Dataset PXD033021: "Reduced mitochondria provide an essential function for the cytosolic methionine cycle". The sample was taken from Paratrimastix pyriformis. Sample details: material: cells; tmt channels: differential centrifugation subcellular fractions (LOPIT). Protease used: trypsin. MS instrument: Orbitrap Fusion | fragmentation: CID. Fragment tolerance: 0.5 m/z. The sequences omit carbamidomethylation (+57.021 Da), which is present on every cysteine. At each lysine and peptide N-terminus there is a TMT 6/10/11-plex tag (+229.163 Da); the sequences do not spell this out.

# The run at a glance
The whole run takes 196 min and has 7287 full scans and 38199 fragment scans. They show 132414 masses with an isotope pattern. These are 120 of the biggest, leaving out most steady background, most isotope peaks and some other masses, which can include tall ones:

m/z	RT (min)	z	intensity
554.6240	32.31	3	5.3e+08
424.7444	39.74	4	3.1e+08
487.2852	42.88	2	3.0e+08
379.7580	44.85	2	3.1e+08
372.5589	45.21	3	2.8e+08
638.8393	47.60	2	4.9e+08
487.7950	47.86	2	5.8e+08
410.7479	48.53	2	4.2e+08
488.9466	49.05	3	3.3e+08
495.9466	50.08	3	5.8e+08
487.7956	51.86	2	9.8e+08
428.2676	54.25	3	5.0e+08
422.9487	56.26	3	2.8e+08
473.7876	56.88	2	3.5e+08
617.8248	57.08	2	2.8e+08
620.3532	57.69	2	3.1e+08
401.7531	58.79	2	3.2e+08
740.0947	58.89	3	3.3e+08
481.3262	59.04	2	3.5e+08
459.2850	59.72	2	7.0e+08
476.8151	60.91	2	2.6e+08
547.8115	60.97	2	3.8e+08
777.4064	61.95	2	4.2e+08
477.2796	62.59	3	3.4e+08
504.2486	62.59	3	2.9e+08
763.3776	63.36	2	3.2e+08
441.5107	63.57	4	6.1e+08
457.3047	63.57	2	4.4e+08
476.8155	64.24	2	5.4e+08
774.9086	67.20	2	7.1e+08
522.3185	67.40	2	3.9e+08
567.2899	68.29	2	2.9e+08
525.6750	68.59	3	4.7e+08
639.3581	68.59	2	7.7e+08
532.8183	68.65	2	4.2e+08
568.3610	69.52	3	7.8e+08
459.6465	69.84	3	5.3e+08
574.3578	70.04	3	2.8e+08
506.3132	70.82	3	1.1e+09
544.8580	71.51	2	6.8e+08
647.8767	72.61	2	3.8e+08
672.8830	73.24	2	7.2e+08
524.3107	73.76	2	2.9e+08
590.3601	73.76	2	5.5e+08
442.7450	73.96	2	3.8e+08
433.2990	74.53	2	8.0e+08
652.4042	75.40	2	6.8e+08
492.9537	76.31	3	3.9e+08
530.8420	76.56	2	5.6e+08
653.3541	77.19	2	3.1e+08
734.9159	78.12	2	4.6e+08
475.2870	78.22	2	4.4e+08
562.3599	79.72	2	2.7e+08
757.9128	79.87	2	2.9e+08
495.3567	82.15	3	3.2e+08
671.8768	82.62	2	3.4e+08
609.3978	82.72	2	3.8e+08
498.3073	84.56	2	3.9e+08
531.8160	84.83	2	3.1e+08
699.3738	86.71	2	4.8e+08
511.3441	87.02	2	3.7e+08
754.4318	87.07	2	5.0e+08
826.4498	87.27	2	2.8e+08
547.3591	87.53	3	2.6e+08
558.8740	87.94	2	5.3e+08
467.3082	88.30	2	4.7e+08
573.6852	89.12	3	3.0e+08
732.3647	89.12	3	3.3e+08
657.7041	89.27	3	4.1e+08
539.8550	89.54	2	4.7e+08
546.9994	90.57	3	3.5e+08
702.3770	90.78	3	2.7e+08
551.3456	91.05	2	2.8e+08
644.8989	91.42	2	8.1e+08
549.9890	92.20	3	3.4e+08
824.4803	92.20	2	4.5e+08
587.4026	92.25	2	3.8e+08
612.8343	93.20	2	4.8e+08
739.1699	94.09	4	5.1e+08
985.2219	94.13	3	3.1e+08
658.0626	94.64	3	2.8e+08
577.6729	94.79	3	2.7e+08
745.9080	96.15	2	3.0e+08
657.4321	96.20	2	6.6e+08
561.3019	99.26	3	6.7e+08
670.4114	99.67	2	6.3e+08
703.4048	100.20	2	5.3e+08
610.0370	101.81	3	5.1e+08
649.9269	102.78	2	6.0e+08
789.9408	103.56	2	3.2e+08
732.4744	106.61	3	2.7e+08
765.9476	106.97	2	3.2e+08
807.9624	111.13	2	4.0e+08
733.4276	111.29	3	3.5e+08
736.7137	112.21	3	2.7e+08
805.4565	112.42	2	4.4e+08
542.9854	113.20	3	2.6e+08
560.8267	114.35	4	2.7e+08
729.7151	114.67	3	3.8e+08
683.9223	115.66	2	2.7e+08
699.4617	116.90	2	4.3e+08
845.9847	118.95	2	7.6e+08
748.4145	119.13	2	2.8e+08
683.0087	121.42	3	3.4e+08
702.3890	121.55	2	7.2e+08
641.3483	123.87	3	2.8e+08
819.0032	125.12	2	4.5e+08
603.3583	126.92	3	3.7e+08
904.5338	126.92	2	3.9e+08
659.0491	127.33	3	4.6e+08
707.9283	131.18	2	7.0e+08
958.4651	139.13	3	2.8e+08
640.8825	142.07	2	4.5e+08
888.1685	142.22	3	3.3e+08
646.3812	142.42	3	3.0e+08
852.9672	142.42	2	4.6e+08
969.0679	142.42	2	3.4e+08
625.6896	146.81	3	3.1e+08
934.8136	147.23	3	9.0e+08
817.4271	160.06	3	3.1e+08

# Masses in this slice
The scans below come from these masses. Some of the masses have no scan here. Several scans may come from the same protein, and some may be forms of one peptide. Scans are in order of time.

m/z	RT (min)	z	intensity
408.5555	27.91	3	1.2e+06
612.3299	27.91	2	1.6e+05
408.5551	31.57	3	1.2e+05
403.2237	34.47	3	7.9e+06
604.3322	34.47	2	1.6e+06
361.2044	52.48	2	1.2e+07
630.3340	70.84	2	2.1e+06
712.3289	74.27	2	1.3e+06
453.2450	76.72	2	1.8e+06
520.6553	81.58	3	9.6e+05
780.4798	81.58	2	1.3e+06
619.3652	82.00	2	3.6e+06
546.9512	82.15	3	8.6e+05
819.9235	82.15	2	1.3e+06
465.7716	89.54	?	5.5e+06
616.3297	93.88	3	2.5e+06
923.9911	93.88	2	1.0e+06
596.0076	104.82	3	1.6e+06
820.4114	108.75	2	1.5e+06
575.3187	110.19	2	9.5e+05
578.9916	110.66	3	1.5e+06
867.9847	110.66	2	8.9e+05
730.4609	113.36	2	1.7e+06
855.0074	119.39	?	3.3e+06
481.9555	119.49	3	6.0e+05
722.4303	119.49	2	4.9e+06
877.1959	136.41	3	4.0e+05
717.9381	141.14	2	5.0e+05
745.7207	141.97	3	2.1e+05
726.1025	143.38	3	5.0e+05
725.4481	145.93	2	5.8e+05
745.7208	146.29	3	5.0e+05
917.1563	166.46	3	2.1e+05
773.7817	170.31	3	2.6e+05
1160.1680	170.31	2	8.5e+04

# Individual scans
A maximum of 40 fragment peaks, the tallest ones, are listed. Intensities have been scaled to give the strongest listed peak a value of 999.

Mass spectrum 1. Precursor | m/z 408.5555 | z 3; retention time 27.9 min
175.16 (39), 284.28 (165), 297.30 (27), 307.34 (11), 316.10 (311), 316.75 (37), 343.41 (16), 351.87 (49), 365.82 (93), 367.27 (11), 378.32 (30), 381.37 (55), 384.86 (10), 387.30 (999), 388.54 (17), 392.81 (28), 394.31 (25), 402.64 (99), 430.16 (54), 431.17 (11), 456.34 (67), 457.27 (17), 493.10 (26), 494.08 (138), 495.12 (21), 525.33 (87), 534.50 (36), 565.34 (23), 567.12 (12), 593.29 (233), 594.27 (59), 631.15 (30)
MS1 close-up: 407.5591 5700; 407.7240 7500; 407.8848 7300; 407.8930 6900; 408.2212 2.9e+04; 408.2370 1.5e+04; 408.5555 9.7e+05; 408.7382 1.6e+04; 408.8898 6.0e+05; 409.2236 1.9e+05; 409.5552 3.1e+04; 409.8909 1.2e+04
Proposed peptide: LIHHGM[+15.9949]DR, firm, 99%
Source protein: T-complex protein 1 subunit eta (PAPYR_10108, A0ABQ8U6R9)
Annotation:
175.16 39 y1
284.28 165 unknown
297.30 27 b3²⁺
307.34 11 unknown
316.10 311 y5²⁺
316.75 37 unknown
343.41 16 unknown
351.87 49 unknown
365.82 93 b4²⁺
367.27 11 unknown
378.32 30 unknown
381.37 55 unknown
384.86 10 unknown
387.30 999 unknown
388.54 17 unknown
392.81 28 unknown
394.31 25 b5²⁺
402.64 99 p-H2O³⁺
430.16 54 unknown
431.17 11 unknown
456.34 67 b2
457.27 17 b2 M+1
493.10 26 unknown
494.08 138 y4
495.12 21 y4 M+1
525.33 87 b7²⁺
534.50 36 unknown
565.34 23 a3
567.12 12 unknown
593.29 233 b3
594.27 59 b3 M+1
631.15 30 y5

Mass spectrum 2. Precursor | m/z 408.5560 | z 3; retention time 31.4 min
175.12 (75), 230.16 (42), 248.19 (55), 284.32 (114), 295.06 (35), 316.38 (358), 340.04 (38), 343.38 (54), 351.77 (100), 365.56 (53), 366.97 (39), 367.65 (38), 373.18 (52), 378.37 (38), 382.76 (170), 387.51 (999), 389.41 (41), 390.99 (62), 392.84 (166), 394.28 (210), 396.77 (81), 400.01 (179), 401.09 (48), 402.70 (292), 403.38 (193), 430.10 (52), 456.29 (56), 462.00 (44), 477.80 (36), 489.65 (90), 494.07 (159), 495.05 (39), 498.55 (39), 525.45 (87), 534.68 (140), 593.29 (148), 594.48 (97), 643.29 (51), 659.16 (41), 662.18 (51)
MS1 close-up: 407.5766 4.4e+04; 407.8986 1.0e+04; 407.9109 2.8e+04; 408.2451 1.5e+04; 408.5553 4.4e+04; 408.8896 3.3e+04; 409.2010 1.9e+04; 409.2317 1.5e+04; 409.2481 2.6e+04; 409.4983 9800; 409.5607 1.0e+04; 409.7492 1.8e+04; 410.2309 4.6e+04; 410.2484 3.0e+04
Same precursor as scan 1, but 3 min later. Shared peaks include that scan's b2, b3, b5²⁺, b7²⁺, y1, y4 and y5²⁺.
Proposed peptide: LIHHGM[+15.9949]DR, firm, 99%
Source protein: T-complex protein 1 subunit eta (PAPYR_10108, A0ABQ8U6R9)
Annotation:
175.12 75 y1
230.16 42 unknown
248.19 55 unknown
284.32 114 unknown
295.06 35 unknown
316.38 358 y5²⁺
340.04 38 unknown
343.38 54 b1
351.77 100 unknown
365.56 53 unknown
366.97 39 unknown
367.65 38 unknown
373.18 52 unknown
378.37 38 unknown
382.76 170 unknown
387.51 999 unknown
389.41 41 unknown
390.99 62 unknown
392.84 166 unknown
394.28 210 b5²⁺
396.77 81 unknown
400.01 179 unknown
401.09 48 unknown
402.70 292 p-H2O³⁺
403.38 193 unknown
430.10 52 unknown
456.29 56 b2
462.00 44 unknown
477.80 36 unknown
489.65 90 unknown
494.07 159 y4
495.05 39 y4 M+1
498.55 39 unknown
525.45 87 b7²⁺
534.68 140 unknown
593.29 148 b3
594.48 97 unknown
643.29 51 unknown
659.16 41 unknown
662.18 51 unknown

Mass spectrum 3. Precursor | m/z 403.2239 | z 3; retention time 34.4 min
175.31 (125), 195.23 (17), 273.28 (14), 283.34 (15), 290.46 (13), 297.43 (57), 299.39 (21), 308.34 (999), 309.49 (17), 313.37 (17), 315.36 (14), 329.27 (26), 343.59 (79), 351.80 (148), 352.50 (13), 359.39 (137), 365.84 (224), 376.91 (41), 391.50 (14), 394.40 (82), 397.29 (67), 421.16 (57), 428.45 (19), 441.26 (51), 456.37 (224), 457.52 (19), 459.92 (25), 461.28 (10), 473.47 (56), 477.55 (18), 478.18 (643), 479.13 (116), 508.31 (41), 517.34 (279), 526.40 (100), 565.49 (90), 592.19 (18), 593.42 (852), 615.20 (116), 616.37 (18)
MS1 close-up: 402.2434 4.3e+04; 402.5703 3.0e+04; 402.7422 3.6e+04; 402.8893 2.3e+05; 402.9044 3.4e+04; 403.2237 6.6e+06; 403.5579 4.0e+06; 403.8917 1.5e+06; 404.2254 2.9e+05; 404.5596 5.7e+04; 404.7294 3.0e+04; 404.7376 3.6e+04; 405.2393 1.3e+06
Relative to scan 1, the neutral mass is about 15.99 Da lighter. The peaks in common include that scan's b2, b3, b3²⁺, b4²⁺, b5²⁺ and y1. Moved by the same mass, divided by the ion's charge: that scan's b7²⁺ to 517.34, y4 to 478.18, y5 to 615.20, y5²⁺ to 308.34.
Proposed peptide: LIHHGMDR, firm, 99%
Source protein: T-complex protein 1 subunit eta (PAPYR_10108, A0ABQ8U6R9)
Annotation:
175.31 125 y1
195.23 17 unknown
273.28 14 unknown
283.34 15 unknown
290.46 13 unknown
297.43 57 b3²⁺
299.39 21 unknown
308.34 999 y5²⁺
309.49 17 unknown
313.37 17 unknown
315.36 14 unknown
329.27 26 unknown
343.59 79 unknown
351.80 148 unknown
352.50 13 unknown
359.39 137 unknown
365.84 224 b4²⁺
376.91 41 y6²⁺
391.50 14 unknown
394.40 82 b5²⁺
397.29 67 p-H2O³⁺
421.16 57 y3
428.45 19 unknown
441.26 51 unknown
456.37 224 b2
457.52 19 b2 M+1
459.92 25 b6²⁺
461.28 10 unknown
473.47 56 unknown
477.55 18 unknown
478.18 643 y4
479.13 116 y4 M+1
508.31 41 b7-H2O²⁺
517.34 279 b7²⁺
526.40 100 unknown
565.49 90 a3
592.19 18 unknown
593.42 852 b3
615.20 116 y5
616.37 18 y5 M+1

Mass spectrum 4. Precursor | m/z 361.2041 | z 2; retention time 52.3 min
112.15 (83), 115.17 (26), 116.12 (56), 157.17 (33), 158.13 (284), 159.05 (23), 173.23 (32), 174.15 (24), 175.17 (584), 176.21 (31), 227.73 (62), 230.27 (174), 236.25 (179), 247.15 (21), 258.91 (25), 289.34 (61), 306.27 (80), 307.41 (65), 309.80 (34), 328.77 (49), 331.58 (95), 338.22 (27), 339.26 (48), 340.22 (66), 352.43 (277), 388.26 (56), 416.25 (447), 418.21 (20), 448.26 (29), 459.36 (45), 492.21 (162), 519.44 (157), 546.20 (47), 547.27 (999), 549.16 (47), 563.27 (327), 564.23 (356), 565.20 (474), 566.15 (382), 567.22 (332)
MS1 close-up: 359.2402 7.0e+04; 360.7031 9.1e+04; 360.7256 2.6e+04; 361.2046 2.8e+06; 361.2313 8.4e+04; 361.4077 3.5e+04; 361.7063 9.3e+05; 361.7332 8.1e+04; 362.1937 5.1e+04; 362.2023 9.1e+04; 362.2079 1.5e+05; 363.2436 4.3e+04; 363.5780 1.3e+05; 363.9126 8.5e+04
Proposed peptide: no confident match

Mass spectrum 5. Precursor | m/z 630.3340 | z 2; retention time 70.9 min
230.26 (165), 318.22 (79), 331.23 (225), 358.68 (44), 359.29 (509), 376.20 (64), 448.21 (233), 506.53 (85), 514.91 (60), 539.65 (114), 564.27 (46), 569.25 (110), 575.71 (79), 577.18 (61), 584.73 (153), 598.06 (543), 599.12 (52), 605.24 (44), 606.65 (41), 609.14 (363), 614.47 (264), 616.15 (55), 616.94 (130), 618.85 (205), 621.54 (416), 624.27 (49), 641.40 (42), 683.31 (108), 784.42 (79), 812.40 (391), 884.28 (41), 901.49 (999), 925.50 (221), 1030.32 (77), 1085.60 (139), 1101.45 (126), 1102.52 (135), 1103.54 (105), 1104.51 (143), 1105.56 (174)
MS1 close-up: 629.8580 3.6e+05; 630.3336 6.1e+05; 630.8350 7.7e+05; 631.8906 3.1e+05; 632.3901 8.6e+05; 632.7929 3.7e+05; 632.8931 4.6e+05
Proposed peptide: EPLNELCR, firm, 99%
Source protein: Ubiquitin-like domain-containing protein (PAPYR_3187, A0ABQ8UMZ7)
Annotation:
230.26 165 unknown
318.22 79 y2-NH3
331.23 225 a1
358.68 44 unknown
359.29 509 b1
376.20 64 unknown
448.21 233 y3
506.53 85 unknown
514.91 60 unknown
539.65 114 unknown
564.27 46 unknown
569.25 110 b3
575.71 79 unknown
577.18 61 y4
584.73 153 unknown
598.06 543 unknown
599.12 52 unknown
605.24 44 unknown
606.65 41 unknown
609.14 363 unknown
614.47 264 unknown
616.15 55 unknown
616.94 130 unknown
618.85 205 unknown
621.54 416 p-H2O²⁺
624.27 49 unknown
641.40 42 unknown
683.31 108 b4
784.42 79 a5
812.40 391 b5
884.28 41 y7-NH3
901.49 999 y7
925.50 221 b6
1030.32 77 unknown
1085.60 139 b7
1101.45 126 unknown
1102.52 135 unknown
1103.54 105 unknown
1104.51 143 unknown
1105.56 174 unknown

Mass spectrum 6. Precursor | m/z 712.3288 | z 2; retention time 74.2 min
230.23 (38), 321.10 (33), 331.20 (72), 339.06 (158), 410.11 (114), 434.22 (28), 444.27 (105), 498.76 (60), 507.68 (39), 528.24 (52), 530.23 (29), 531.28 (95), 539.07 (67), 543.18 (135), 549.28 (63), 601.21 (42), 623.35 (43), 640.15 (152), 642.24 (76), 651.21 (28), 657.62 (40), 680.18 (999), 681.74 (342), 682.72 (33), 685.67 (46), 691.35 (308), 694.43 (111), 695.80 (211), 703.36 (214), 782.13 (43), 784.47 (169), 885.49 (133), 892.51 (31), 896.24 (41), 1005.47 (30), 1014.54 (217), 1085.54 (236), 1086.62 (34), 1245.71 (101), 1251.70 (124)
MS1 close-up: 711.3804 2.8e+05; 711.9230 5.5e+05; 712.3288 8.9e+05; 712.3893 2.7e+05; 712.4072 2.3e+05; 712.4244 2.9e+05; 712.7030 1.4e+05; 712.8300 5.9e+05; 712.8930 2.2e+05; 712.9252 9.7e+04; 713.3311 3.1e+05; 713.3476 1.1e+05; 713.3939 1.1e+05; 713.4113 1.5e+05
Proposed peptide: NALNAATEACC, firm, 99%
Source protein: T-complex protein 1 subunit eta (PAPYR_10108, A0ABQ8U6R9)
Annotation:
230.23 38 unknown
321.10 33 y2-H2O
331.20 72 unknown
339.06 158 y2
410.11 114 y3
434.22 28 unknown
444.27 105 unknown
498.76 60 unknown
507.68 39 unknown
528.24 52 b3
530.23 29 unknown
531.28 95 unknown
539.07 67 y4
543.18 135 unknown
549.28 63 unknown
601.21 42 unknown
623.35 43 unknown
640.15 152 y5
642.24 76 b4
651.21 28 unknown
657.62 40 unknown
680.18 999 unknown
681.74 342 unknown
682.72 33 unknown
685.67 46 unknown
691.35 308 unknown
694.43 111 unknown
695.80 211 unknown
703.36 214 p-H2O²⁺
782.13 43 y7
784.47 169 b6
885.49 133 b7
892.51 31 unknown
896.24 41 y8
1005.47 30 unknown
1014.54 217 b8
1085.54 236 b9
1086.62 34 b9 M+1
1245.71 101 b10
1251.70 124 unknown

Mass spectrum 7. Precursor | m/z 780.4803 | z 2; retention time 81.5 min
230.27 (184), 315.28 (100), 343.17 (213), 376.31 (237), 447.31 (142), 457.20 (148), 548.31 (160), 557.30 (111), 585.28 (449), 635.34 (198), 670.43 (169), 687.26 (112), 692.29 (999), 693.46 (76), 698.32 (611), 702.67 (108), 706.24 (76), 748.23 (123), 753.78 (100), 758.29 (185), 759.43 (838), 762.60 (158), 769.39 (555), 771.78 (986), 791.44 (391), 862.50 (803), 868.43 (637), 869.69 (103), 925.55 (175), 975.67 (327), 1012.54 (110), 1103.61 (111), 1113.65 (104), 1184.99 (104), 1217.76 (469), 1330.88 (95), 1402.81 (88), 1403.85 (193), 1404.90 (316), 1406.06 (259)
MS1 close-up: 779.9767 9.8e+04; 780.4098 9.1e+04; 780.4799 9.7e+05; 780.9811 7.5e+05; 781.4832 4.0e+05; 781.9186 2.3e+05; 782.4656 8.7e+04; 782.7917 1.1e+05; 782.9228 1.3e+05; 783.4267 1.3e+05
Proposed peptide: INQIAVGSTAK, firm, 99%
Source protein: Transcription factor (PAPYR_295, A0ABQ8UVB9)
Annotation:
230.27 184 unknown
315.28 100 a1
343.17 213 b1
376.31 237 y1
447.31 142 y2
457.20 148 b2
548.31 160 y3
557.30 111 a3
585.28 449 b3
635.34 198 y4
670.43 169 a4
687.26 112 unknown
692.29 999 y5
693.46 76 y5 M+1
698.32 611 b4
702.67 108 unknown
706.24 76 unknown
748.23 123 unknown
753.78 100 unknown
758.29 185 unknown
759.43 838 unknown
762.60 158 unknown
769.39 555 b5
771.78 986 p-H2O²⁺
791.44 391 y6
862.50 803 y7
868.43 637 b6
869.69 103 unknown
925.55 175 b7
975.67 327 y8
1012.54 110 b8
1103.61 111 y9
1113.65 104 b9
1184.99 104 unknown
1217.76 469 y10
1330.88 95 unknown
1402.81 88 unknown
1403.85 193 unknown
1404.90 316 unknown
1406.06 259 unknown

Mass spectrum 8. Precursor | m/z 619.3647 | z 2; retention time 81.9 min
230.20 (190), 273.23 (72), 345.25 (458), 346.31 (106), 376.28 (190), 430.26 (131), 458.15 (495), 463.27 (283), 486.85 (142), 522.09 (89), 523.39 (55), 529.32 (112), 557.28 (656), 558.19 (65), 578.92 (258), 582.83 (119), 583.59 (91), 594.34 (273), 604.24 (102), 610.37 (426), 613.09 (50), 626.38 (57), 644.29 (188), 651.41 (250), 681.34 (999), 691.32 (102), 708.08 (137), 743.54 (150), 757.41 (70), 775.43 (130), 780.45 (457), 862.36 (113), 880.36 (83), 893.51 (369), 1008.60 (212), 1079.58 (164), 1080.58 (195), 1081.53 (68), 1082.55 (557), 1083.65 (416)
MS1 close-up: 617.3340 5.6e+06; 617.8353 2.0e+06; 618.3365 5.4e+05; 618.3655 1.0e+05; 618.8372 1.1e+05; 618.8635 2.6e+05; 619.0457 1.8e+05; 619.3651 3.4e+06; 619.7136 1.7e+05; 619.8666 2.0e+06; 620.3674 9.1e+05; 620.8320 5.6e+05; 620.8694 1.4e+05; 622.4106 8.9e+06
Proposed peptide: DLVSMSK, firm, 99%
Source protein: X-ray repair cross-complementing protein 5 (PAPYR_6894, A0ABQ8UHH6)
Annotation:
230.20 190 unknown
273.23 72 unknown
345.25 458 b1
346.31 106 unknown
376.28 190 y1
430.26 131 a2
458.15 495 b2
463.27 283 y2
486.85 142 unknown
522.09 89 unknown
523.39 55 unknown
529.32 112 a3
557.28 656 b3
558.19 65 b3 M+1
578.92 258 unknown
582.83 119 unknown
583.59 91 unknown
594.34 273 y3
604.24 102 unknown
610.37 426 p-H2O²⁺
613.09 50 unknown
626.38 57 b4-H2O
644.29 188 b4
651.41 250 unknown
681.34 999 y4
691.32 102 unknown
708.08 137 unknown
743.54 150 unknown
757.41 70 b5-H2O
775.43 130 b5
780.45 457 y5
862.36 113 b6
880.36 83 unknown
893.51 369 y6
1008.60 212 unknown
1079.58 164 unknown
1080.58 195 unknown
1081.53 68 unknown
1082.55 557 unknown
1083.65 416 unknown

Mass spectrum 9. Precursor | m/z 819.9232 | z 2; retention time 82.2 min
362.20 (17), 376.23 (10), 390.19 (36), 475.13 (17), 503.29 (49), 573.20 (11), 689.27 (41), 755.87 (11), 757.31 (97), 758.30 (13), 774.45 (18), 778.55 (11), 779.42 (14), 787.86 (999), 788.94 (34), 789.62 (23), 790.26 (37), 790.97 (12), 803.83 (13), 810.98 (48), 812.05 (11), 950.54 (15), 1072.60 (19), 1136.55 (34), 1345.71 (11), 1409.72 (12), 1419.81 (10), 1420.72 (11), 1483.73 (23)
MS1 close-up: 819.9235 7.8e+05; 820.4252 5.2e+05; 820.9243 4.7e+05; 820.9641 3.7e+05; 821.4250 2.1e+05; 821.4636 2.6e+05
Proposed peptide: CIWEPSNM[+15.9949]K, good, 90%
Source protein: T-complex protein 1 subunit eta (PAPYR_10108, A0ABQ8U6R9)
Annotation:
362.20 17 a1
376.23 10 y1
390.19 36 b1
475.13 17 unknown
503.29 49 b2
573.20 11 unknown
689.27 41 b3
755.87 11 unknown
757.31 97 unknown
758.30 13 unknown
774.45 18 unknown
778.55 11 unknown
779.42 14 unknown
787.86 999 unknown
788.94 34 unknown
789.62 23 unknown
790.26 37 a4
790.97 12 unknown
803.83 13 unknown
810.98 48 p-H2O²⁺
812.05 11 unknown
950.54 15 unknown
1072.60 19 unknown
1136.55 34 y7
1345.71 11 unknown
1409.72 12 unknown
1419.81 10 unknown
1420.72 11 unknown
1483.73 23 unknown

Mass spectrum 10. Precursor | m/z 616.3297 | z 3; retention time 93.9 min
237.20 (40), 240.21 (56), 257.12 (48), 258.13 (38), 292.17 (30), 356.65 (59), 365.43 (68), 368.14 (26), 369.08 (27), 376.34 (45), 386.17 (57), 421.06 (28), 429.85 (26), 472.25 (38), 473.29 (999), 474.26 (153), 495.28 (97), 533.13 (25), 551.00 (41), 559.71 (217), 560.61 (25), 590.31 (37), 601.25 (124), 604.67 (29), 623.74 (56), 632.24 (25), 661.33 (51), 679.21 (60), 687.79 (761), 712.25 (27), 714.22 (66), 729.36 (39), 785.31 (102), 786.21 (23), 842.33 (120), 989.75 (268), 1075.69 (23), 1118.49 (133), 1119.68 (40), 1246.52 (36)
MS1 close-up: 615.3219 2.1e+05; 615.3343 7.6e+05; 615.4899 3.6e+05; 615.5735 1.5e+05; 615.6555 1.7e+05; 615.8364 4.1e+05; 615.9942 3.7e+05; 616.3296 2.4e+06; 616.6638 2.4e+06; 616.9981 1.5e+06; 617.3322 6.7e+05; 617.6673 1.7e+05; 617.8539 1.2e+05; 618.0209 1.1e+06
Proposed peptide: SFSYAGFEQQPK, firm, 99%
Source protein: T-complex protein 1 subunit eta (PAPYR_10108, A0ABQ8U6R9)
Annotation:
237.20 40 y2²⁺
240.21 56 unknown
257.12 48 unknown
258.13 38 unknown
292.17 30 unknown
356.65 59 unknown
365.43 68 unknown
368.14 26 unknown
369.08 27 unknown
376.34 45 y1
386.17 57 unknown
421.06 28 unknown
429.85 26 y5²⁺
472.25 38 unknown
473.29 999 y2
474.26 153 y2 M+1
495.28 97 b7²⁺
533.13 25 b3-H2O
551.00 41 unknown
559.71 217 b8²⁺
560.61 25 unknown
590.31 37 unknown
601.25 124 y3
604.67 29 unknown
623.74 56 b9²⁺
632.24 25 unknown
661.33 51 unknown
679.21 60 unknown
687.79 761 b10²⁺
712.25 27 y4-NH3
714.22 66 b4
729.36 39 y4
785.31 102 b5
786.21 23 b5 M+1
842.33 120 b6
989.75 268 unknown
1075.69 23 unknown
1118.49 133 b8
1119.68 40 b8 M+1
1246.52 36 b9

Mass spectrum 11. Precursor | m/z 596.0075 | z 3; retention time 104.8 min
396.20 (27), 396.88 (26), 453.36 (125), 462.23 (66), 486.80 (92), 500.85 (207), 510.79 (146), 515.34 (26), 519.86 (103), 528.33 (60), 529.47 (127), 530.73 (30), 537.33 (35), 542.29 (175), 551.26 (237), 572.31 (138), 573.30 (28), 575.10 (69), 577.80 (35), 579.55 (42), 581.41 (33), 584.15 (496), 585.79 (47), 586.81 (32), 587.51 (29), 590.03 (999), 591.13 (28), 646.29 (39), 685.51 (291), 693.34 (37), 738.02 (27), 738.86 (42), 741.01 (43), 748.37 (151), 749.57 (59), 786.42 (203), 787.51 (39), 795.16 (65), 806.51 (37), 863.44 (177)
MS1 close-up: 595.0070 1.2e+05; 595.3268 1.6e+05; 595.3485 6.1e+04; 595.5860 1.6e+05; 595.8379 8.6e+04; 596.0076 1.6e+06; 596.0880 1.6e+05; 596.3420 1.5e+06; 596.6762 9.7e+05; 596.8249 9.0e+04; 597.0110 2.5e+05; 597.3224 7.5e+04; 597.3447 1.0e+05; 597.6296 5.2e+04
Proposed peptide: IYLEDHTLGNIIR, firm, 99%
Source protein: RNA polymerase II core subunit (PAPYR_1000, A0ABQ8UW79)
Annotation:
396.20 27 unknown
396.88 26 unknown
453.36 125 y8-H2O²⁺
462.23 66 y8²⁺
486.80 92 unknown
500.85 207 b6²⁺
510.79 146 y9-H2O²⁺
515.34 26 y4
519.86 103 y9²⁺
528.33 60 unknown
529.47 127 unknown
530.73 30 unknown
537.33 35 unknown
542.29 175 b7-H2O²⁺
551.26 237 b7²⁺
572.31 138 y5
573.30 28 y5 M+1
575.10 69 unknown
577.80 35 unknown
579.55 42 unknown
581.41 33 unknown
584.15 496 y10²⁺
585.79 47 unknown
586.81 32 unknown
587.51 29 unknown
590.03 999 p-H2O³⁺
591.13 28 unknown
646.29 39 unknown
685.51 291 y6
693.34 37 b10²⁺
738.02 27 unknown
738.86 42 unknown
741.01 43 unknown
748.37 151 b4
749.57 59 unknown
786.42 203 y7
787.51 39 y7 M+1
795.16 65 unknown
806.51 37 b12²⁺
863.44 177 b5

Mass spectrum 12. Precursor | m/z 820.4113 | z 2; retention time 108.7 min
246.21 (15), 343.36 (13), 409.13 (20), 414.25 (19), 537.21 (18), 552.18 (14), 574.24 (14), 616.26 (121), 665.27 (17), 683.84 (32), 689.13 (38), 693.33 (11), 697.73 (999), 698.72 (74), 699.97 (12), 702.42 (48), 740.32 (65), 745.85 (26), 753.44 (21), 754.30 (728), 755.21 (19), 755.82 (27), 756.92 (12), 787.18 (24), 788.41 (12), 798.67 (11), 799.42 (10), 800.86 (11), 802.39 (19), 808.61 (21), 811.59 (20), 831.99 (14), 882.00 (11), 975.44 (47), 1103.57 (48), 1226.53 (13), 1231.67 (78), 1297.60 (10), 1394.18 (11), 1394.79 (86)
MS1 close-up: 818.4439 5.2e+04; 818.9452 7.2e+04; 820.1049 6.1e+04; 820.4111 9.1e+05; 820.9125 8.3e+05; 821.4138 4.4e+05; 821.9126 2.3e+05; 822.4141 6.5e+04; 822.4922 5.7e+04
Proposed peptide: LACQLCQQYIN, good, 90%
Source protein: T-complex protein 1 subunit eta (PAPYR_10108, A0ABQ8U6R9)
Annotation:
246.21 15 unknown
343.36 13 unknown
409.13 20 y3
414.25 19 b2
537.21 18 y4
552.18 14 unknown
574.24 14 unknown
616.26 121 b8²⁺
665.27 17 unknown
683.84 32 unknown
689.13 38 unknown
693.33 11 unknown
697.73 999 unknown
698.72 74 unknown
699.97 12 unknown
702.42 48 b4
740.32 65 unknown
745.85 26 unknown
753.44 21 unknown
754.30 728 unknown
755.21 19 unknown
755.82 27 unknown
756.92 12 unknown
787.18 24 unknown
788.41 12 unknown
798.67 11 unknown
799.42 10 unknown
800.86 11 unknown
802.39 19 unknown
808.61 21 unknown
811.59 20 p-H2O²⁺
831.99 14 unknown
882.00 11 unknown
975.44 47 b6
1103.57 48 b7
1226.53 13 unknown
1231.67 78 b8
1297.60 10 unknown
1394.18 11 unknown
1394.79 86 b9

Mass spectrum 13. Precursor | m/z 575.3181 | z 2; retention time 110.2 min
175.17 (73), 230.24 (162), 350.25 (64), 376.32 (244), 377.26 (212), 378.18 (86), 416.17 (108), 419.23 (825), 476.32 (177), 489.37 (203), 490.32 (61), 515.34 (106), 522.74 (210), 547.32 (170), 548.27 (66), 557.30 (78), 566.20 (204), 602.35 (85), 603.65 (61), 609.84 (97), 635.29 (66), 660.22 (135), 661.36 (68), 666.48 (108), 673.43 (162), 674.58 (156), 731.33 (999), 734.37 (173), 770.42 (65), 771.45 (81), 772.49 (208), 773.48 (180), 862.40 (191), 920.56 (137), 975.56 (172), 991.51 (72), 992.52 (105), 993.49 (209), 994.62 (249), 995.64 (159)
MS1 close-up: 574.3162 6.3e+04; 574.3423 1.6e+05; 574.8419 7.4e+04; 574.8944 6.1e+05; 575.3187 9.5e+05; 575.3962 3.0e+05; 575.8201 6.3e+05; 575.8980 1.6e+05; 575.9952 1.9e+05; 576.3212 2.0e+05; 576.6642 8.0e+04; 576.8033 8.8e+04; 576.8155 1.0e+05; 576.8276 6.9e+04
Proposed peptide: WVTDMLR, firm, 98%
Source protein: FF domain-containing protein (PAPYR_6198, A0ABQ8UIQ2)
Annotation:
175.17 73 y1
230.24 162 unknown
350.25 64 unknown
376.32 244 unknown
377.26 212 unknown
378.18 86 unknown
416.17 108 b1
419.23 825 y3
476.32 177 unknown
489.37 203 unknown
490.32 61 unknown
515.34 106 b2
522.74 210 unknown
547.32 170 unknown
548.27 66 unknown
557.30 78 unknown
566.20 204 p-H2O²⁺
602.35 85 unknown
603.65 61 unknown
609.84 97 unknown
635.29 66 y5
660.22 135 unknown
661.36 68 unknown
666.48 108 unknown
673.43 162 unknown
674.58 156 unknown
731.33 999 b4
734.37 173 y6
770.42 65 unknown
771.45 81 unknown
772.49 208 unknown
773.48 180 unknown
862.40 191 b5
920.56 137 unknown
975.56 172 b6
991.51 72 unknown
992.52 105 unknown
993.49 209 unknown
994.62 249 unknown
995.64 159 unknown

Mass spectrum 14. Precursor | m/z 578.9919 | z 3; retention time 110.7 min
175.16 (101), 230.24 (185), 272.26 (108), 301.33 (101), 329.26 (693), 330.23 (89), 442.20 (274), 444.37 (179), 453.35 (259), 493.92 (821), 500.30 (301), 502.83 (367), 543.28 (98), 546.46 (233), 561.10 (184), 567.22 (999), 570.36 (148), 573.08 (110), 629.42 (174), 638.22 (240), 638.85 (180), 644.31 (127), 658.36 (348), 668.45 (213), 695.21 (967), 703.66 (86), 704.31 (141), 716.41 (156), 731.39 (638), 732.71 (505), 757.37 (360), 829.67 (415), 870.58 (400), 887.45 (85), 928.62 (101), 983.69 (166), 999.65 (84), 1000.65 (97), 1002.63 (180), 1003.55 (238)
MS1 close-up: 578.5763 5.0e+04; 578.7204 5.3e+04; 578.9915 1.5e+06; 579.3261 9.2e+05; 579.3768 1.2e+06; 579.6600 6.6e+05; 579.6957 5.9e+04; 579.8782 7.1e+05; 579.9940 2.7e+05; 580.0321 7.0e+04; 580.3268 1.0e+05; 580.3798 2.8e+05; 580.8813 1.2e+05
Proposed peptide: QFLADTVSTTLGPR, firm, 99%
Source protein: T-complex protein 1 subunit eta (PAPYR_10108, A0ABQ8U6R9)
Annotation:
175.16 101 y1
230.24 185 unknown
272.26 108 y2
301.33 101 unknown
329.26 693 y3
330.23 89 unknown
442.20 274 y4
444.37 179 unknown
453.35 259 b6²⁺
493.92 821 b7-H2O²⁺
500.30 301 unknown
502.83 367 b7²⁺
543.28 98 y5
546.46 233 b8²⁺
561.10 184 unknown
567.22 999 unknown
570.36 148 unknown
573.08 110 p-H2O³⁺
629.42 174 unknown
638.22 240 unknown
638.85 180 unknown
644.31 127 y6
658.36 348 unknown
668.45 213 unknown
695.21 967 b11-H2O²⁺
703.66 86 unknown
704.31 141 b11²⁺
716.41 156 unknown
731.39 638 y7
732.71 505 b12²⁺
757.37 360 unknown
829.67 415 unknown
870.58 400 unknown
887.45 85 b6-H2O
928.62 101 unknown
983.69 166 unknown
999.65 84 unknown
1000.65 97 unknown
1002.63 180 unknown
1003.55 238 unknown

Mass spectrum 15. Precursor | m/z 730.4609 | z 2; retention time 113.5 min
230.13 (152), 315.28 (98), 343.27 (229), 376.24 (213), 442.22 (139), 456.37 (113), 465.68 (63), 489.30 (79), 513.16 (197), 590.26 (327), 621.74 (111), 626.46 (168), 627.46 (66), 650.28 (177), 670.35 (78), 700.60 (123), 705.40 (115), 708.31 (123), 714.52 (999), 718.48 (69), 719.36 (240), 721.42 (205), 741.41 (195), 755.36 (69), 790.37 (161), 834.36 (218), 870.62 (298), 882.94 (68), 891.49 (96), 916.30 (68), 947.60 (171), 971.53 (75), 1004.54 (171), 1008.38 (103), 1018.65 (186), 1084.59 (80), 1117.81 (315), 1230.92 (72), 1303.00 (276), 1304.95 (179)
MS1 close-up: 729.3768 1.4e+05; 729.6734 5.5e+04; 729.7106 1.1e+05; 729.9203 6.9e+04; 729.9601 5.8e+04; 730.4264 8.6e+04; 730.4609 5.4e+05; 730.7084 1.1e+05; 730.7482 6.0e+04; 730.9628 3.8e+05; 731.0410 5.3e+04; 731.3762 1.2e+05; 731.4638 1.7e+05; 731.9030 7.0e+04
Proposed peptide: ILGIDETIK, firm, 99%
Source protein: T-complex protein 1 subunit eta (PAPYR_10108, A0ABQ8U6R9)
Annotation:
230.13 152 unknown
315.28 98 a1
343.27 229 b1
376.24 213 y1
442.22 139 unknown
456.37 113 b2
465.68 63 unknown
489.30 79 y2
513.16 197 b3
590.26 327 y3
621.74 111 unknown
626.46 168 b4
627.46 66 b4 M+1
650.28 177 unknown
670.35 78 unknown
700.60 123 unknown
705.40 115 unknown
708.31 123 unknown
714.52 999 unknown
718.48 69 unknown
719.36 240 y4
721.42 205 p-H2O²⁺
741.41 195 b5
755.36 69 unknown
790.37 161 unknown
834.36 218 y5
870.62 298 b6
882.94 68 unknown
891.49 96 unknown
916.30 68 unknown
947.60 171 y6
971.53 75 b7
1004.54 171 y7
1008.38 103 unknown
1018.65 186 unknown
1084.59 80 b8
1117.81 315 y8
1230.92 72 unknown
1303.00 276 unknown
1304.95 179 unknown

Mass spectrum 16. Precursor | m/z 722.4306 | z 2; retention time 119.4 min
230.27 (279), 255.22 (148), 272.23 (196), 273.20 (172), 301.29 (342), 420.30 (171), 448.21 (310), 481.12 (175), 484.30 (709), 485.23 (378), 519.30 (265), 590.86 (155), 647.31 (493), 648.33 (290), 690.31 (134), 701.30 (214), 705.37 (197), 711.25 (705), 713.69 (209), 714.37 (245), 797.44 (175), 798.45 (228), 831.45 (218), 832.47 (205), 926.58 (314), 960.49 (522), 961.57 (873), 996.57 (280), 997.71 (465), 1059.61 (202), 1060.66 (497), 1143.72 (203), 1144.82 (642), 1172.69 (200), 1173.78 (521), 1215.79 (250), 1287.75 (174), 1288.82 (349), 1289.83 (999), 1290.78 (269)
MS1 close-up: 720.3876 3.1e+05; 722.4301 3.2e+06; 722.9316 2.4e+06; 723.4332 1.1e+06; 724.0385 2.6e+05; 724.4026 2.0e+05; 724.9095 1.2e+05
Proposed peptide: AFAQALEVIPR, firm, 99%
Source protein: T-complex protein 1 subunit eta (PAPYR_10108, A0ABQ8U6R9)
Annotation:
230.27 279 unknown
255.22 148 unknown
272.23 196 y2
273.20 172 unknown
301.29 342 b1
420.30 171 a2
448.21 310 b2
481.12 175 unknown
484.30 709 y4
485.23 378 unknown
519.30 265 b3
590.86 155 unknown
647.31 493 b4
648.33 290 unknown
690.31 134 unknown
701.30 214 b5-NH3
705.37 197 unknown
711.25 705 unknown
713.69 209 p-H2O²⁺
714.37 245 p-NH3²⁺
797.44 175 y7
798.45 228 unknown
831.45 218 b6
832.47 205 unknown
926.58 314 unknown
960.49 522 b7
961.57 873 unknown
996.57 280 y9
997.71 465 unknown
1059.61 202 b8
1060.66 497 unknown
1143.72 203 y10
1144.82 642 unknown
1172.69 200 b9
1173.78 521 unknown
1215.79 250 unknown
1287.75 174 unknown
1288.82 349 unknown
1289.83 999 unknown
1290.78 269 unknown

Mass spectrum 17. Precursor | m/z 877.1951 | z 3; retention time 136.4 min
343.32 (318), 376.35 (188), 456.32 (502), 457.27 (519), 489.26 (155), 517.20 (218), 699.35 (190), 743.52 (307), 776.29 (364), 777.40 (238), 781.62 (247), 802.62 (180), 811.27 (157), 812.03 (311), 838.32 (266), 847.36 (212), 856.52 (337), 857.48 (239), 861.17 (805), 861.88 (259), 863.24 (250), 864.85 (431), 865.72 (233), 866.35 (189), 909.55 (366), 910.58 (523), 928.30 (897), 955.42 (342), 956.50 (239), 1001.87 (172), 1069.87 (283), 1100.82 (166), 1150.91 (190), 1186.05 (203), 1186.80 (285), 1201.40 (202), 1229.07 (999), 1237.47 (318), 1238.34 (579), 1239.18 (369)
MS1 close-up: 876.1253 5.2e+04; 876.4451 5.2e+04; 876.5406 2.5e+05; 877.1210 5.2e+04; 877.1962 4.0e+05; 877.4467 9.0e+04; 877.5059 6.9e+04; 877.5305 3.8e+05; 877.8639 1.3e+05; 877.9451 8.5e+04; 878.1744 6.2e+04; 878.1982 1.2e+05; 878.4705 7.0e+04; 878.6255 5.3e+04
Proposed peptide: TGELLLVITAQQKPILYDR, fair, 70%
Source protein: Transcription factor (PAPYR_295, A0ABQ8UVB9), if the peptide is right
Annotation:
343.32 318 unknown
376.35 188 unknown
456.32 502 unknown
457.27 519 unknown
489.26 155 a3
517.20 218 b3
699.35 190 unknown
743.52 307 b5
776.29 364 y6
777.40 238 y6 M+1
781.62 247 y11²⁺
802.62 180 unknown
811.27 157 unknown
812.03 311 unknown
838.32 266 y12²⁺ or b6-H2O
847.36 212 unknown
856.52 337 b6
857.48 239 b6 M+1
861.17 805 unknown
861.88 259 unknown
863.24 250 unknown
864.85 431 unknown
865.72 233 unknown
866.35 189 unknown
909.55 366 unknown
910.58 523 unknown
928.30 897 unknown
955.42 342 b7
956.50 239 b7 M+1
1001.87 172 unknown
1069.87 283 unknown
1100.82 166 unknown
1150.91 190 unknown
1186.05 203 unknown
1186.80 285 unknown
1201.40 202 unknown
1229.07 999 unknown
1237.47 318 unknown
1238.34 579 unknown
1239.18 369 unknown

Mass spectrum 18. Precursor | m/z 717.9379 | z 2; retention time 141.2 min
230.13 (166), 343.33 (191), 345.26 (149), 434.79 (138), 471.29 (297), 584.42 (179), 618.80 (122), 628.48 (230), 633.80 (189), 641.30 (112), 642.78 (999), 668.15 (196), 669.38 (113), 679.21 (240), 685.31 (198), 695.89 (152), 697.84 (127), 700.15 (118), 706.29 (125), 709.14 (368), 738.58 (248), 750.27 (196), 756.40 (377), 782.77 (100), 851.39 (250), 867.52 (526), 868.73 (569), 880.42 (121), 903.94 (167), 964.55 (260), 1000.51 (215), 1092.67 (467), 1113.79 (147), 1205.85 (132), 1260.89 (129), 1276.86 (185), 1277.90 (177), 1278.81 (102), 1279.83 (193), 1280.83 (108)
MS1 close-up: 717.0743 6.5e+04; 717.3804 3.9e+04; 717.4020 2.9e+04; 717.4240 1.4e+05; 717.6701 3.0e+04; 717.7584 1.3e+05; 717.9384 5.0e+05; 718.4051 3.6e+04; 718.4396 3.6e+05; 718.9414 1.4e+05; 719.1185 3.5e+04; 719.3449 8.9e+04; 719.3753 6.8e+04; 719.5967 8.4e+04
Proposed peptide: LQLTAPFLFR, firm, 99%
Source protein: F-box domain-containing protein (PAPYR_9353, A0ABQ8U8L6)
Annotation:
230.13 166 unknown
343.33 191 b1
345.26 149 unknown
434.79 138 unknown
471.29 297 b2
584.42 179 b3
618.80 122 unknown
628.48 230 unknown
633.80 189 unknown
641.30 112 unknown
642.78 999 unknown
668.15 196 b4-NH3
669.38 113 unknown
679.21 240 y5
685.31 198 b4
695.89 152 unknown
697.84 127 unknown
700.15 118 unknown
706.29 125 unknown
709.14 368 p-H2O²⁺
738.58 248 unknown
750.27 196 y6
756.40 377 b5
782.77 100 unknown
851.39 250 y7
867.52 526 unknown
868.73 569 unknown
880.42 121 unknown
903.94 167 unknown
964.55 260 y8
1000.51 215 b7
1092.67 467 y9
1113.79 147 b8
1205.85 132 unknown
1260.89 129 b9
1276.86 185 unknown
1277.90 177 unknown
1278.81 102 unknown
1279.83 193 unknown
1280.83 108 unknown

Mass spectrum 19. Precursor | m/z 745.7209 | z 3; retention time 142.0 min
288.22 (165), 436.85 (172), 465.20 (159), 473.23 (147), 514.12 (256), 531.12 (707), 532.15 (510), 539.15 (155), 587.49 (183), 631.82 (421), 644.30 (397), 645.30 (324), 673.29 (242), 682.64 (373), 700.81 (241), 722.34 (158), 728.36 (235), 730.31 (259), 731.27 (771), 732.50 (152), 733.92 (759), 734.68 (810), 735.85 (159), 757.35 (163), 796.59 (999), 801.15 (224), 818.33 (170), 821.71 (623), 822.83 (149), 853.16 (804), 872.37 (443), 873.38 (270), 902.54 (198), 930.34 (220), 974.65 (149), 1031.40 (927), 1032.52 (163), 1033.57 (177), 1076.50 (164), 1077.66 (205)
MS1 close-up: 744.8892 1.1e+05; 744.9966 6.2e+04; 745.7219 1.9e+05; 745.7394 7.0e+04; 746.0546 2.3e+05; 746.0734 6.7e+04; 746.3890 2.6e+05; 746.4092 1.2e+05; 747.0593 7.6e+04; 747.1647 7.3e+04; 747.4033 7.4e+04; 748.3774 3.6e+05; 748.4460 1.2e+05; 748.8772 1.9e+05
Proposed peptide: Q[+0.9840]LSQNAGFDATDILDQLR, tentative, 60%; alternatively QLSQN[+0.9840]AGFDATDILDQLR, speculative, 20%; alternatively QLSQ[+0.9840]NAGFDATDILDQLR, speculative, 10%
Source protein: T-complex protein 1 subunit eta (PAPYR_10108, A0ABQ8U6R9)
Annotation (best match):
288.22 165 y2
436.85 172 y7²⁺ or b6²⁺
465.20 159 b7²⁺
473.23 147 unknown
514.12 256 unknown
531.12 707 y4
532.15 510 unknown
539.15 155 unknown
587.49 183 unknown
631.82 421 b10²⁺
644.30 397 y5
645.30 324 unknown
673.29 242 b11-H2O²⁺ or y12-H2O²⁺
682.64 373 y12²⁺ or b11²⁺
700.81 241 unknown
722.34 158 unknown
728.36 235 unknown
730.31 259 unknown
731.27 771 unknown
732.50 152 unknown
733.92 759 unknown
734.68 810 unknown
735.85 159 unknown
757.35 163 y6
796.59 999 b13²⁺
801.15 224 unknown
818.33 170 unknown
821.71 623 unknown
822.83 149 unknown
853.16 804 b14²⁺
872.37 443 y7 or b6
873.38 270 unknown
902.54 198 unknown
930.34 220 unknown
974.65 149 b16²⁺
1031.40 927 b17²⁺
1032.52 163 unknown
1033.57 177 unknown
1076.50 164 b8
1077.66 205 unknown

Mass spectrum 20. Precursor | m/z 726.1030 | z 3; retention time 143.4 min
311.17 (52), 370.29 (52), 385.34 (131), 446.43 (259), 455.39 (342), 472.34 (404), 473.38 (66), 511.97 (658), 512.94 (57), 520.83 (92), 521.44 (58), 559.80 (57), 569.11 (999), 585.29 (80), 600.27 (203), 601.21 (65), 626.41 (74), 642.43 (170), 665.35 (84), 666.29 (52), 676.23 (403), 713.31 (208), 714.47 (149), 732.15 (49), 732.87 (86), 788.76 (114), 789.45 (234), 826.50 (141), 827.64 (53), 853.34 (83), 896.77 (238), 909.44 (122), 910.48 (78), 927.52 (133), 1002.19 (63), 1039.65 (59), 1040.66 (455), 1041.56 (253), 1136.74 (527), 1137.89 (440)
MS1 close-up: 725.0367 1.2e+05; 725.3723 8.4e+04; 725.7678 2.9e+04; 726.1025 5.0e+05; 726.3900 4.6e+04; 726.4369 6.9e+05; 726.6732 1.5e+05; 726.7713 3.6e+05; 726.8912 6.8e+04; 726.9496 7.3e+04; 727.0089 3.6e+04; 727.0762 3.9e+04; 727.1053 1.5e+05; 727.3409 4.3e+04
Proposed peptide: ELLGPSTLPGGVILQSPLR, firm, 99%
Source protein: Uncharacterized protein (PAPYR_13262, A0ABQ8U5I0)
Annotation:
311.17 52 unknown
370.29 52 b5²⁺
385.34 131 y3
446.43 259 unknown
455.39 342 unknown
472.34 404 y4 or b2
473.38 66 unknown
511.97 658 unknown
512.94 57 unknown
520.83 92 unknown
521.44 58 unknown
559.80 57 unknown
569.11 999 y11²⁺
585.29 80 b3
600.27 203 y5
601.21 65 y5 M+1
626.41 74 b11²⁺
642.43 170 b4
665.35 84 unknown
666.29 52 unknown
676.23 403 y13²⁺ or b12²⁺
713.31 208 unknown
714.47 149 unknown
732.15 49 unknown
732.87 86 b13²⁺
788.76 114 unknown
789.45 234 b14²⁺
826.50 141 y7 or b6
827.64 53 unknown
853.34 83 b15²⁺ or y17²⁺
896.77 238 b16²⁺
909.44 122 y18²⁺ or b7-H2O
910.48 78 unknown
927.52 133 b7
1002.19 63 unknown
1039.65 59 y10
1040.66 455 b8
1041.56 253 b8 M+1
1136.74 527 y11
1137.89 440 y11 M+1

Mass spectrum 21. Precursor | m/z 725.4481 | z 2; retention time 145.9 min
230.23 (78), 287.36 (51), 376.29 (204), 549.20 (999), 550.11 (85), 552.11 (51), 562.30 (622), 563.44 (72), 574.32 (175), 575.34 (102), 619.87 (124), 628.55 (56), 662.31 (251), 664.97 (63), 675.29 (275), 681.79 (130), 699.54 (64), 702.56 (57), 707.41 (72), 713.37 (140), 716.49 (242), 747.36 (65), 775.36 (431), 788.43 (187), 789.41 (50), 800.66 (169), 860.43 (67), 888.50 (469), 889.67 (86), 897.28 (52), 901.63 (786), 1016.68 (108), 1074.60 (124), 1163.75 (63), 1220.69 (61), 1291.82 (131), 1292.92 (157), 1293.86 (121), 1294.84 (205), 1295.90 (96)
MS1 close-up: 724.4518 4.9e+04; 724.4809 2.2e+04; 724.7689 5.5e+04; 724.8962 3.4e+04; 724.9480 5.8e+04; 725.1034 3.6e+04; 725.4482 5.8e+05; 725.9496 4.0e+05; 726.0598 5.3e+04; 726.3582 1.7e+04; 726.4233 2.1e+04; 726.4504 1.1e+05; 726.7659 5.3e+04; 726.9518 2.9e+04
Proposed peptide: GFDLLIWK, firm, 99%
Source protein: Ubiquitin-like domain-containing protein (PAPYR_3187, A0ABQ8UMZ7)
Annotation:
230.23 78 unknown
287.36 51 unknown
376.29 204 y1
549.20 999 b3
550.11 85 b3 M+1
552.11 51 unknown
562.30 622 y2
563.44 72 y2 M+1
574.32 175 unknown
575.34 102 unknown
619.87 124 unknown
628.55 56 unknown
662.31 251 b4
664.97 63 unknown
675.29 275 y3
681.79 130 unknown
699.54 64 unknown
702.56 57 unknown
707.41 72 unknown
713.37 140 unknown
716.49 242 p-H2O²⁺
747.36 65 a5
775.36 431 b5
788.43 187 y4
789.41 50 y4 M+1
800.66 169 unknown
860.43 67 a6
888.50 469 b6
889.67 86 b6 M+1
897.28 52 unknown
901.63 786 y5
1016.68 108 y6
1074.60 124 b7
1163.75 63 y7
1220.69 61 unknown
1291.82 131 unknown
1292.92 157 unknown
1293.86 121 unknown
1294.84 205 unknown
1295.90 96 unknown

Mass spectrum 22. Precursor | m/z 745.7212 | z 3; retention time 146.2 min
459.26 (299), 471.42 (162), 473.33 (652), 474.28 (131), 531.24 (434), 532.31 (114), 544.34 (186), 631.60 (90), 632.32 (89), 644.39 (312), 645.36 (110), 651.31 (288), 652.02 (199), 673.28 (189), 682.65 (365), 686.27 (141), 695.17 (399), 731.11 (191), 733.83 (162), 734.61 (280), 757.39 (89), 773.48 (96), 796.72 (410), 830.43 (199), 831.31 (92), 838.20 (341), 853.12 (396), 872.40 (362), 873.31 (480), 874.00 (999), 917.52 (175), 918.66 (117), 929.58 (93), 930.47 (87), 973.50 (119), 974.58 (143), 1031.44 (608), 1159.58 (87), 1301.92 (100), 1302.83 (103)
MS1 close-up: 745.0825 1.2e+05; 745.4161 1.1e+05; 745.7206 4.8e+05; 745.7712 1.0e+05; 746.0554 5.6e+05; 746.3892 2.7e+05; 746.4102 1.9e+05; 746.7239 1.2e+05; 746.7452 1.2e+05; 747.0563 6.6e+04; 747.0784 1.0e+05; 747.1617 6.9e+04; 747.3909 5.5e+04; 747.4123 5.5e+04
Proposed peptide: QLSQN[+0.9840]AGFDATDILDQLR, fair, 70%; alternatively QLSQ[+0.9840]NAGFDATDILDQLR, speculative, 10%; alternatively Q[+0.9840]LSQNAGFDATDILDQLR, speculative, 10%
Source protein: T-complex protein 1 subunit eta (PAPYR_10108, A0ABQ8U6R9)
Annotation (best match):
459.26 299 unknown
471.42 162 unknown
473.33 652 unknown
474.28 131 unknown
531.24 434 y4
532.31 114 y4 M+1
544.34 186 unknown
631.60 90 unknown
632.32 89 unknown
644.39 312 y5
645.36 110 y5 M+1
651.31 288 unknown
652.02 199 unknown
673.28 189 b11-H2O²⁺ or y12-H2O²⁺
682.65 365 y12²⁺ or b11²⁺
686.27 141 b4
695.17 399 unknown
731.11 191 unknown
733.83 162 unknown
734.61 280 unknown
757.39 89 y6
773.48 96 unknown
796.72 410 b13²⁺
830.43 199 y15-H2O²⁺
831.31 92 unknown
838.20 341 unknown
853.12 396 b14²⁺
872.40 362 y7 or b6
873.31 480 unknown
874.00 999 y16-H2O²⁺
917.52 175 unknown
918.66 117 unknown
929.58 93 b7
930.47 87 unknown
973.50 119 y8
974.58 143 b16²⁺
1031.44 608 b17²⁺
1159.58 87 y10
1301.92 100 unknown
1302.83 103 unknown

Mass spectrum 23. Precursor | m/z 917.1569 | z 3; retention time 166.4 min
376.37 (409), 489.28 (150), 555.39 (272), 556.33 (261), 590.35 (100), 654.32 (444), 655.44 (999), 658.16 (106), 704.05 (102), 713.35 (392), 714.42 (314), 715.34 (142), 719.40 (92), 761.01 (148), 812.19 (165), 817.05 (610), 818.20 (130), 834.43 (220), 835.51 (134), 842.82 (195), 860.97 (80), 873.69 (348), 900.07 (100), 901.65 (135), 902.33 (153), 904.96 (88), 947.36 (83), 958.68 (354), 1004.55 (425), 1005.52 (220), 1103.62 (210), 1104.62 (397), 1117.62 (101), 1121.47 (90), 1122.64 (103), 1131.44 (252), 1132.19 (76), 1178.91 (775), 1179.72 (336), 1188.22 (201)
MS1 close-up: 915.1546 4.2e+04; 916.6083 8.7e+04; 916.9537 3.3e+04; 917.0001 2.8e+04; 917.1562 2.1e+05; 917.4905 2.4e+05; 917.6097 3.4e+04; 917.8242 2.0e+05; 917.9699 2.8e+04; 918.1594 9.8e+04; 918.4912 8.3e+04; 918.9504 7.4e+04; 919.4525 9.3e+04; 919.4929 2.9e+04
Proposed peptide: N[+0.9840]ALNAATEACCLILGIDETIK, tentative, 45%; alternatively NALN[+0.9840]AATEACCLILGIDETIK, speculative, 35%
Source protein: T-complex protein 1 subunit eta (PAPYR_10108, A0ABQ8U6R9)
Annotation (best match):
376.37 409 y1
489.28 150 y2
555.39 272 unknown
556.33 261 unknown
590.35 100 y3
654.32 444 unknown
655.44 999 unknown
658.16 106 unknown
704.05 102 b11²⁺
713.35 392 unknown
714.42 314 unknown
715.34 142 unknown
719.40 92 y4
761.01 148 unknown
812.19 165 unknown
817.05 610 b13²⁺
818.20 130 unknown
834.43 220 y5
835.51 134 y5 M+1
842.82 195 unknown
860.97 80 unknown
873.69 348 b14²⁺
900.07 100 unknown
901.65 135 unknown
902.33 153 b15²⁺
904.96 88 unknown
947.36 83 unknown
958.68 354 b16²⁺
1004.55 425 y7
1005.52 220 y7 M+1
1103.62 210 unknown
1104.62 397 unknown
1117.62 101 y8
1121.47 90 unknown
1122.64 103 unknown
1131.44 252 b19²⁺
1132.19 76 unknown
1178.91 775 unknown
1179.72 336 unknown
1188.22 201 unknown

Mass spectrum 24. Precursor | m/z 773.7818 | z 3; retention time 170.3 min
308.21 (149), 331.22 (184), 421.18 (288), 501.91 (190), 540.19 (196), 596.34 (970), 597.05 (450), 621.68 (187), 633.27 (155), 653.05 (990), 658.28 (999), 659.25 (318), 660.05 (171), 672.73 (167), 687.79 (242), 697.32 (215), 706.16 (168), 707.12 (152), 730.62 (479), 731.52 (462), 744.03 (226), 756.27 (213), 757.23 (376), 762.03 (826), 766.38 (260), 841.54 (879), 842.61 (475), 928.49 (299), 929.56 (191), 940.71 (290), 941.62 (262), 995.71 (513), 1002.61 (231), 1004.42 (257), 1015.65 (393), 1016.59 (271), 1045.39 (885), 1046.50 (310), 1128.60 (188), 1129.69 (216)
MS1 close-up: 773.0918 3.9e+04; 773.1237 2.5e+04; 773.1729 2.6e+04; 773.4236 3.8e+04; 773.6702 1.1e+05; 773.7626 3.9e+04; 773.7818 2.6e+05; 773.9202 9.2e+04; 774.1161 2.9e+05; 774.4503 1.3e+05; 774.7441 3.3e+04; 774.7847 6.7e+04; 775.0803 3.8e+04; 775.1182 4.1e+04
Proposed peptide: EGEIIPPLILSSPWNIVGR, good, 90%
Source protein: Transcription factor (PAPYR_295, A0ABQ8UVB9)
Annotation:
308.21 149 unknown
331.22 184 y3
421.18 288 y7²⁺
501.91 190 unknown
540.19 196 y5-H2O or b8²⁺
596.34 970 b9²⁺
597.05 450 unknown
621.68 187 y11²⁺
633.27 155 unknown
653.05 990 b10²⁺
658.28 999 b4
659.25 318 b4 M+1
660.05 171 unknown
672.73 167 unknown
687.79 242 unknown
697.32 215 unknown
706.16 168 unknown
707.12 152 unknown
730.62 479 unknown
731.52 462 unknown
744.03 226 unknown
756.27 213 unknown
757.23 376 unknown
762.03 826 unknown
766.38 260 unknown
841.54 879 y7
842.61 475 y7 M+1
928.49 299 y8
929.56 191 y8 M+1
940.71 290 unknown
941.62 262 unknown
995.71 513 unknown
1002.61 231 unknown
1004.42 257 unknown
1015.65 393 y9
1016.59 271 y9 M+1
1045.39 885 unknown
1046.50 310 unknown
1128.60 188 y10
1129.69 216 unknown

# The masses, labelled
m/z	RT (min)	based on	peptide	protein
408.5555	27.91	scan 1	LIHHGM[+15.9949]DR	T-complex protein 1 subunit eta (A0ABQ8U6R9)
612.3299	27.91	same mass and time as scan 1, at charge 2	LIHHGM[+15.9949]DR	T-complex protein 1 subunit eta (A0ABQ8U6R9)
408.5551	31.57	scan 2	LIHHGM[+15.9949]DR	T-complex protein 1 subunit eta (A0ABQ8U6R9)
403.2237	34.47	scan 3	LIHHGMDR	T-complex protein 1 subunit eta (A0ABQ8U6R9)
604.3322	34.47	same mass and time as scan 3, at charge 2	LIHHGMDR	T-complex protein 1 subunit eta (A0ABQ8U6R9)
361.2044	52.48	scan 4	unlabelled	-
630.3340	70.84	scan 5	EPLNELCR	Ubiquitin-like domain-containing protein (A0ABQ8UMZ7)
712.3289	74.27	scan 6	NALNAATEACC	T-complex protein 1 subunit eta (A0ABQ8U6R9)
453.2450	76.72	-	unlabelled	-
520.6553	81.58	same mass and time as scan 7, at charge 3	INQIAVGSTAK	Transcription factor (A0ABQ8UVB9)
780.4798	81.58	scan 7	INQIAVGSTAK	Transcription factor (A0ABQ8UVB9)
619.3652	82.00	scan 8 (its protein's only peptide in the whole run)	DLVSMSK	X-ray repair cross-complementing protein 5 (A0ABQ8UHH6) (rests on one peptide)
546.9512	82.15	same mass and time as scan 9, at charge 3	CIWEPSNM[+15.9949]K	T-complex protein 1 subunit eta (A0ABQ8U6R9)
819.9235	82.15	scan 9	CIWEPSNM[+15.9949]K	T-complex protein 1 subunit eta (A0ABQ8U6R9)
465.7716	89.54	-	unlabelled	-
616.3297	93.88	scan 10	SFSYAGFEQQPK	T-complex protein 1 subunit eta (A0ABQ8U6R9)
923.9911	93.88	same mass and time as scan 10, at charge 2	SFSYAGFEQQPK	T-complex protein 1 subunit eta (A0ABQ8U6R9)
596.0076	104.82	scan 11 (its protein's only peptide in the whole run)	IYLEDHTLGNIIR	RNA polymerase II core subunit (A0ABQ8UW79) (rests on one peptide)
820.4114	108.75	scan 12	LACQLCQQYIN	T-complex protein 1 subunit eta (A0ABQ8U6R9)
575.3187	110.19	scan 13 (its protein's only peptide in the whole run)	WVTDMLR	FF domain-containing protein (A0ABQ8UIQ2) (rests on one peptide)
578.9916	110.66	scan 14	QFLADTVSTTLGPR	T-complex protein 1 subunit eta (A0ABQ8U6R9)
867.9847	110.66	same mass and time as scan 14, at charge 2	QFLADTVSTTLGPR	T-complex protein 1 subunit eta (A0ABQ8U6R9)
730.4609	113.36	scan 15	ILGIDETIK	T-complex protein 1 subunit eta (A0ABQ8U6R9)
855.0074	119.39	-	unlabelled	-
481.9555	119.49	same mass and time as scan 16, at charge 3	AFAQALEVIPR	T-complex protein 1 subunit eta (A0ABQ8U6R9)
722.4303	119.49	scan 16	AFAQALEVIPR	T-complex protein 1 subunit eta (A0ABQ8U6R9)
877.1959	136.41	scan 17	TGELLLVITAQQKPILYDR (uncertain)	Transcription factor (A0ABQ8UVB9), if the peptide is right
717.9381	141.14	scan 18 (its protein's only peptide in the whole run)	LQLTAPFLFR	F-box domain-containing protein (A0ABQ8U8L6) (rests on one peptide)
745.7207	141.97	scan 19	Q[+0.9840]LSQNAGFDATDILDQLR (site uncertain)	T-complex protein 1 subunit eta (A0ABQ8U6R9)
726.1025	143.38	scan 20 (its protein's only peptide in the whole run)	ELLGPSTLPGGVILQSPLR	Uncharacterized protein (A0ABQ8U5I0) (rests on one peptide)
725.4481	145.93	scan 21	GFDLLIWK	Ubiquitin-like domain-containing protein (A0ABQ8UMZ7)
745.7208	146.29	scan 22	QLSQN[+0.9840]AGFDATDILDQLR (site uncertain)	T-complex protein 1 subunit eta (A0ABQ8U6R9)
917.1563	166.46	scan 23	N[+0.9840]ALNAATEACCLILGIDETIK (site uncertain)	T-complex protein 1 subunit eta (A0ABQ8U6R9)
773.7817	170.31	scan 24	EGEIIPPLILSSPWNIVGR	Transcription factor (A0ABQ8UVB9)
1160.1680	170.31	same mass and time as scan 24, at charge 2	EGEIIPPLILSSPWNIVGR	Transcription factor (A0ABQ8UVB9)

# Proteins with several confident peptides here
- Scans 1, 2, 3, 6, 9, 10, 12, 14, 15, 16, 19, 22 and 23: 10 peptides of T-complex protein 1 subunit eta (PAPYR_10108, A0ABQ8U6R9). These scans cover residues 8-21, 26-33, 105-115, 197-208, 415-443, 469-477 and 479-499 of its 537 residues.
- Scans 5 and 21: 2 peptides of Ubiquitin-like domain-containing protein (PAPYR_3187, A0ABQ8UMZ7). These scans cover residues 18-25 and 227-234 of its 435 residues.
- Scans 7 and 24: 2 peptides of Transcription factor (PAPYR_295, A0ABQ8UVB9). These scans cover residues 105-123 and 1009-1019 of its 1185 residues. Scan 17 may belong here too.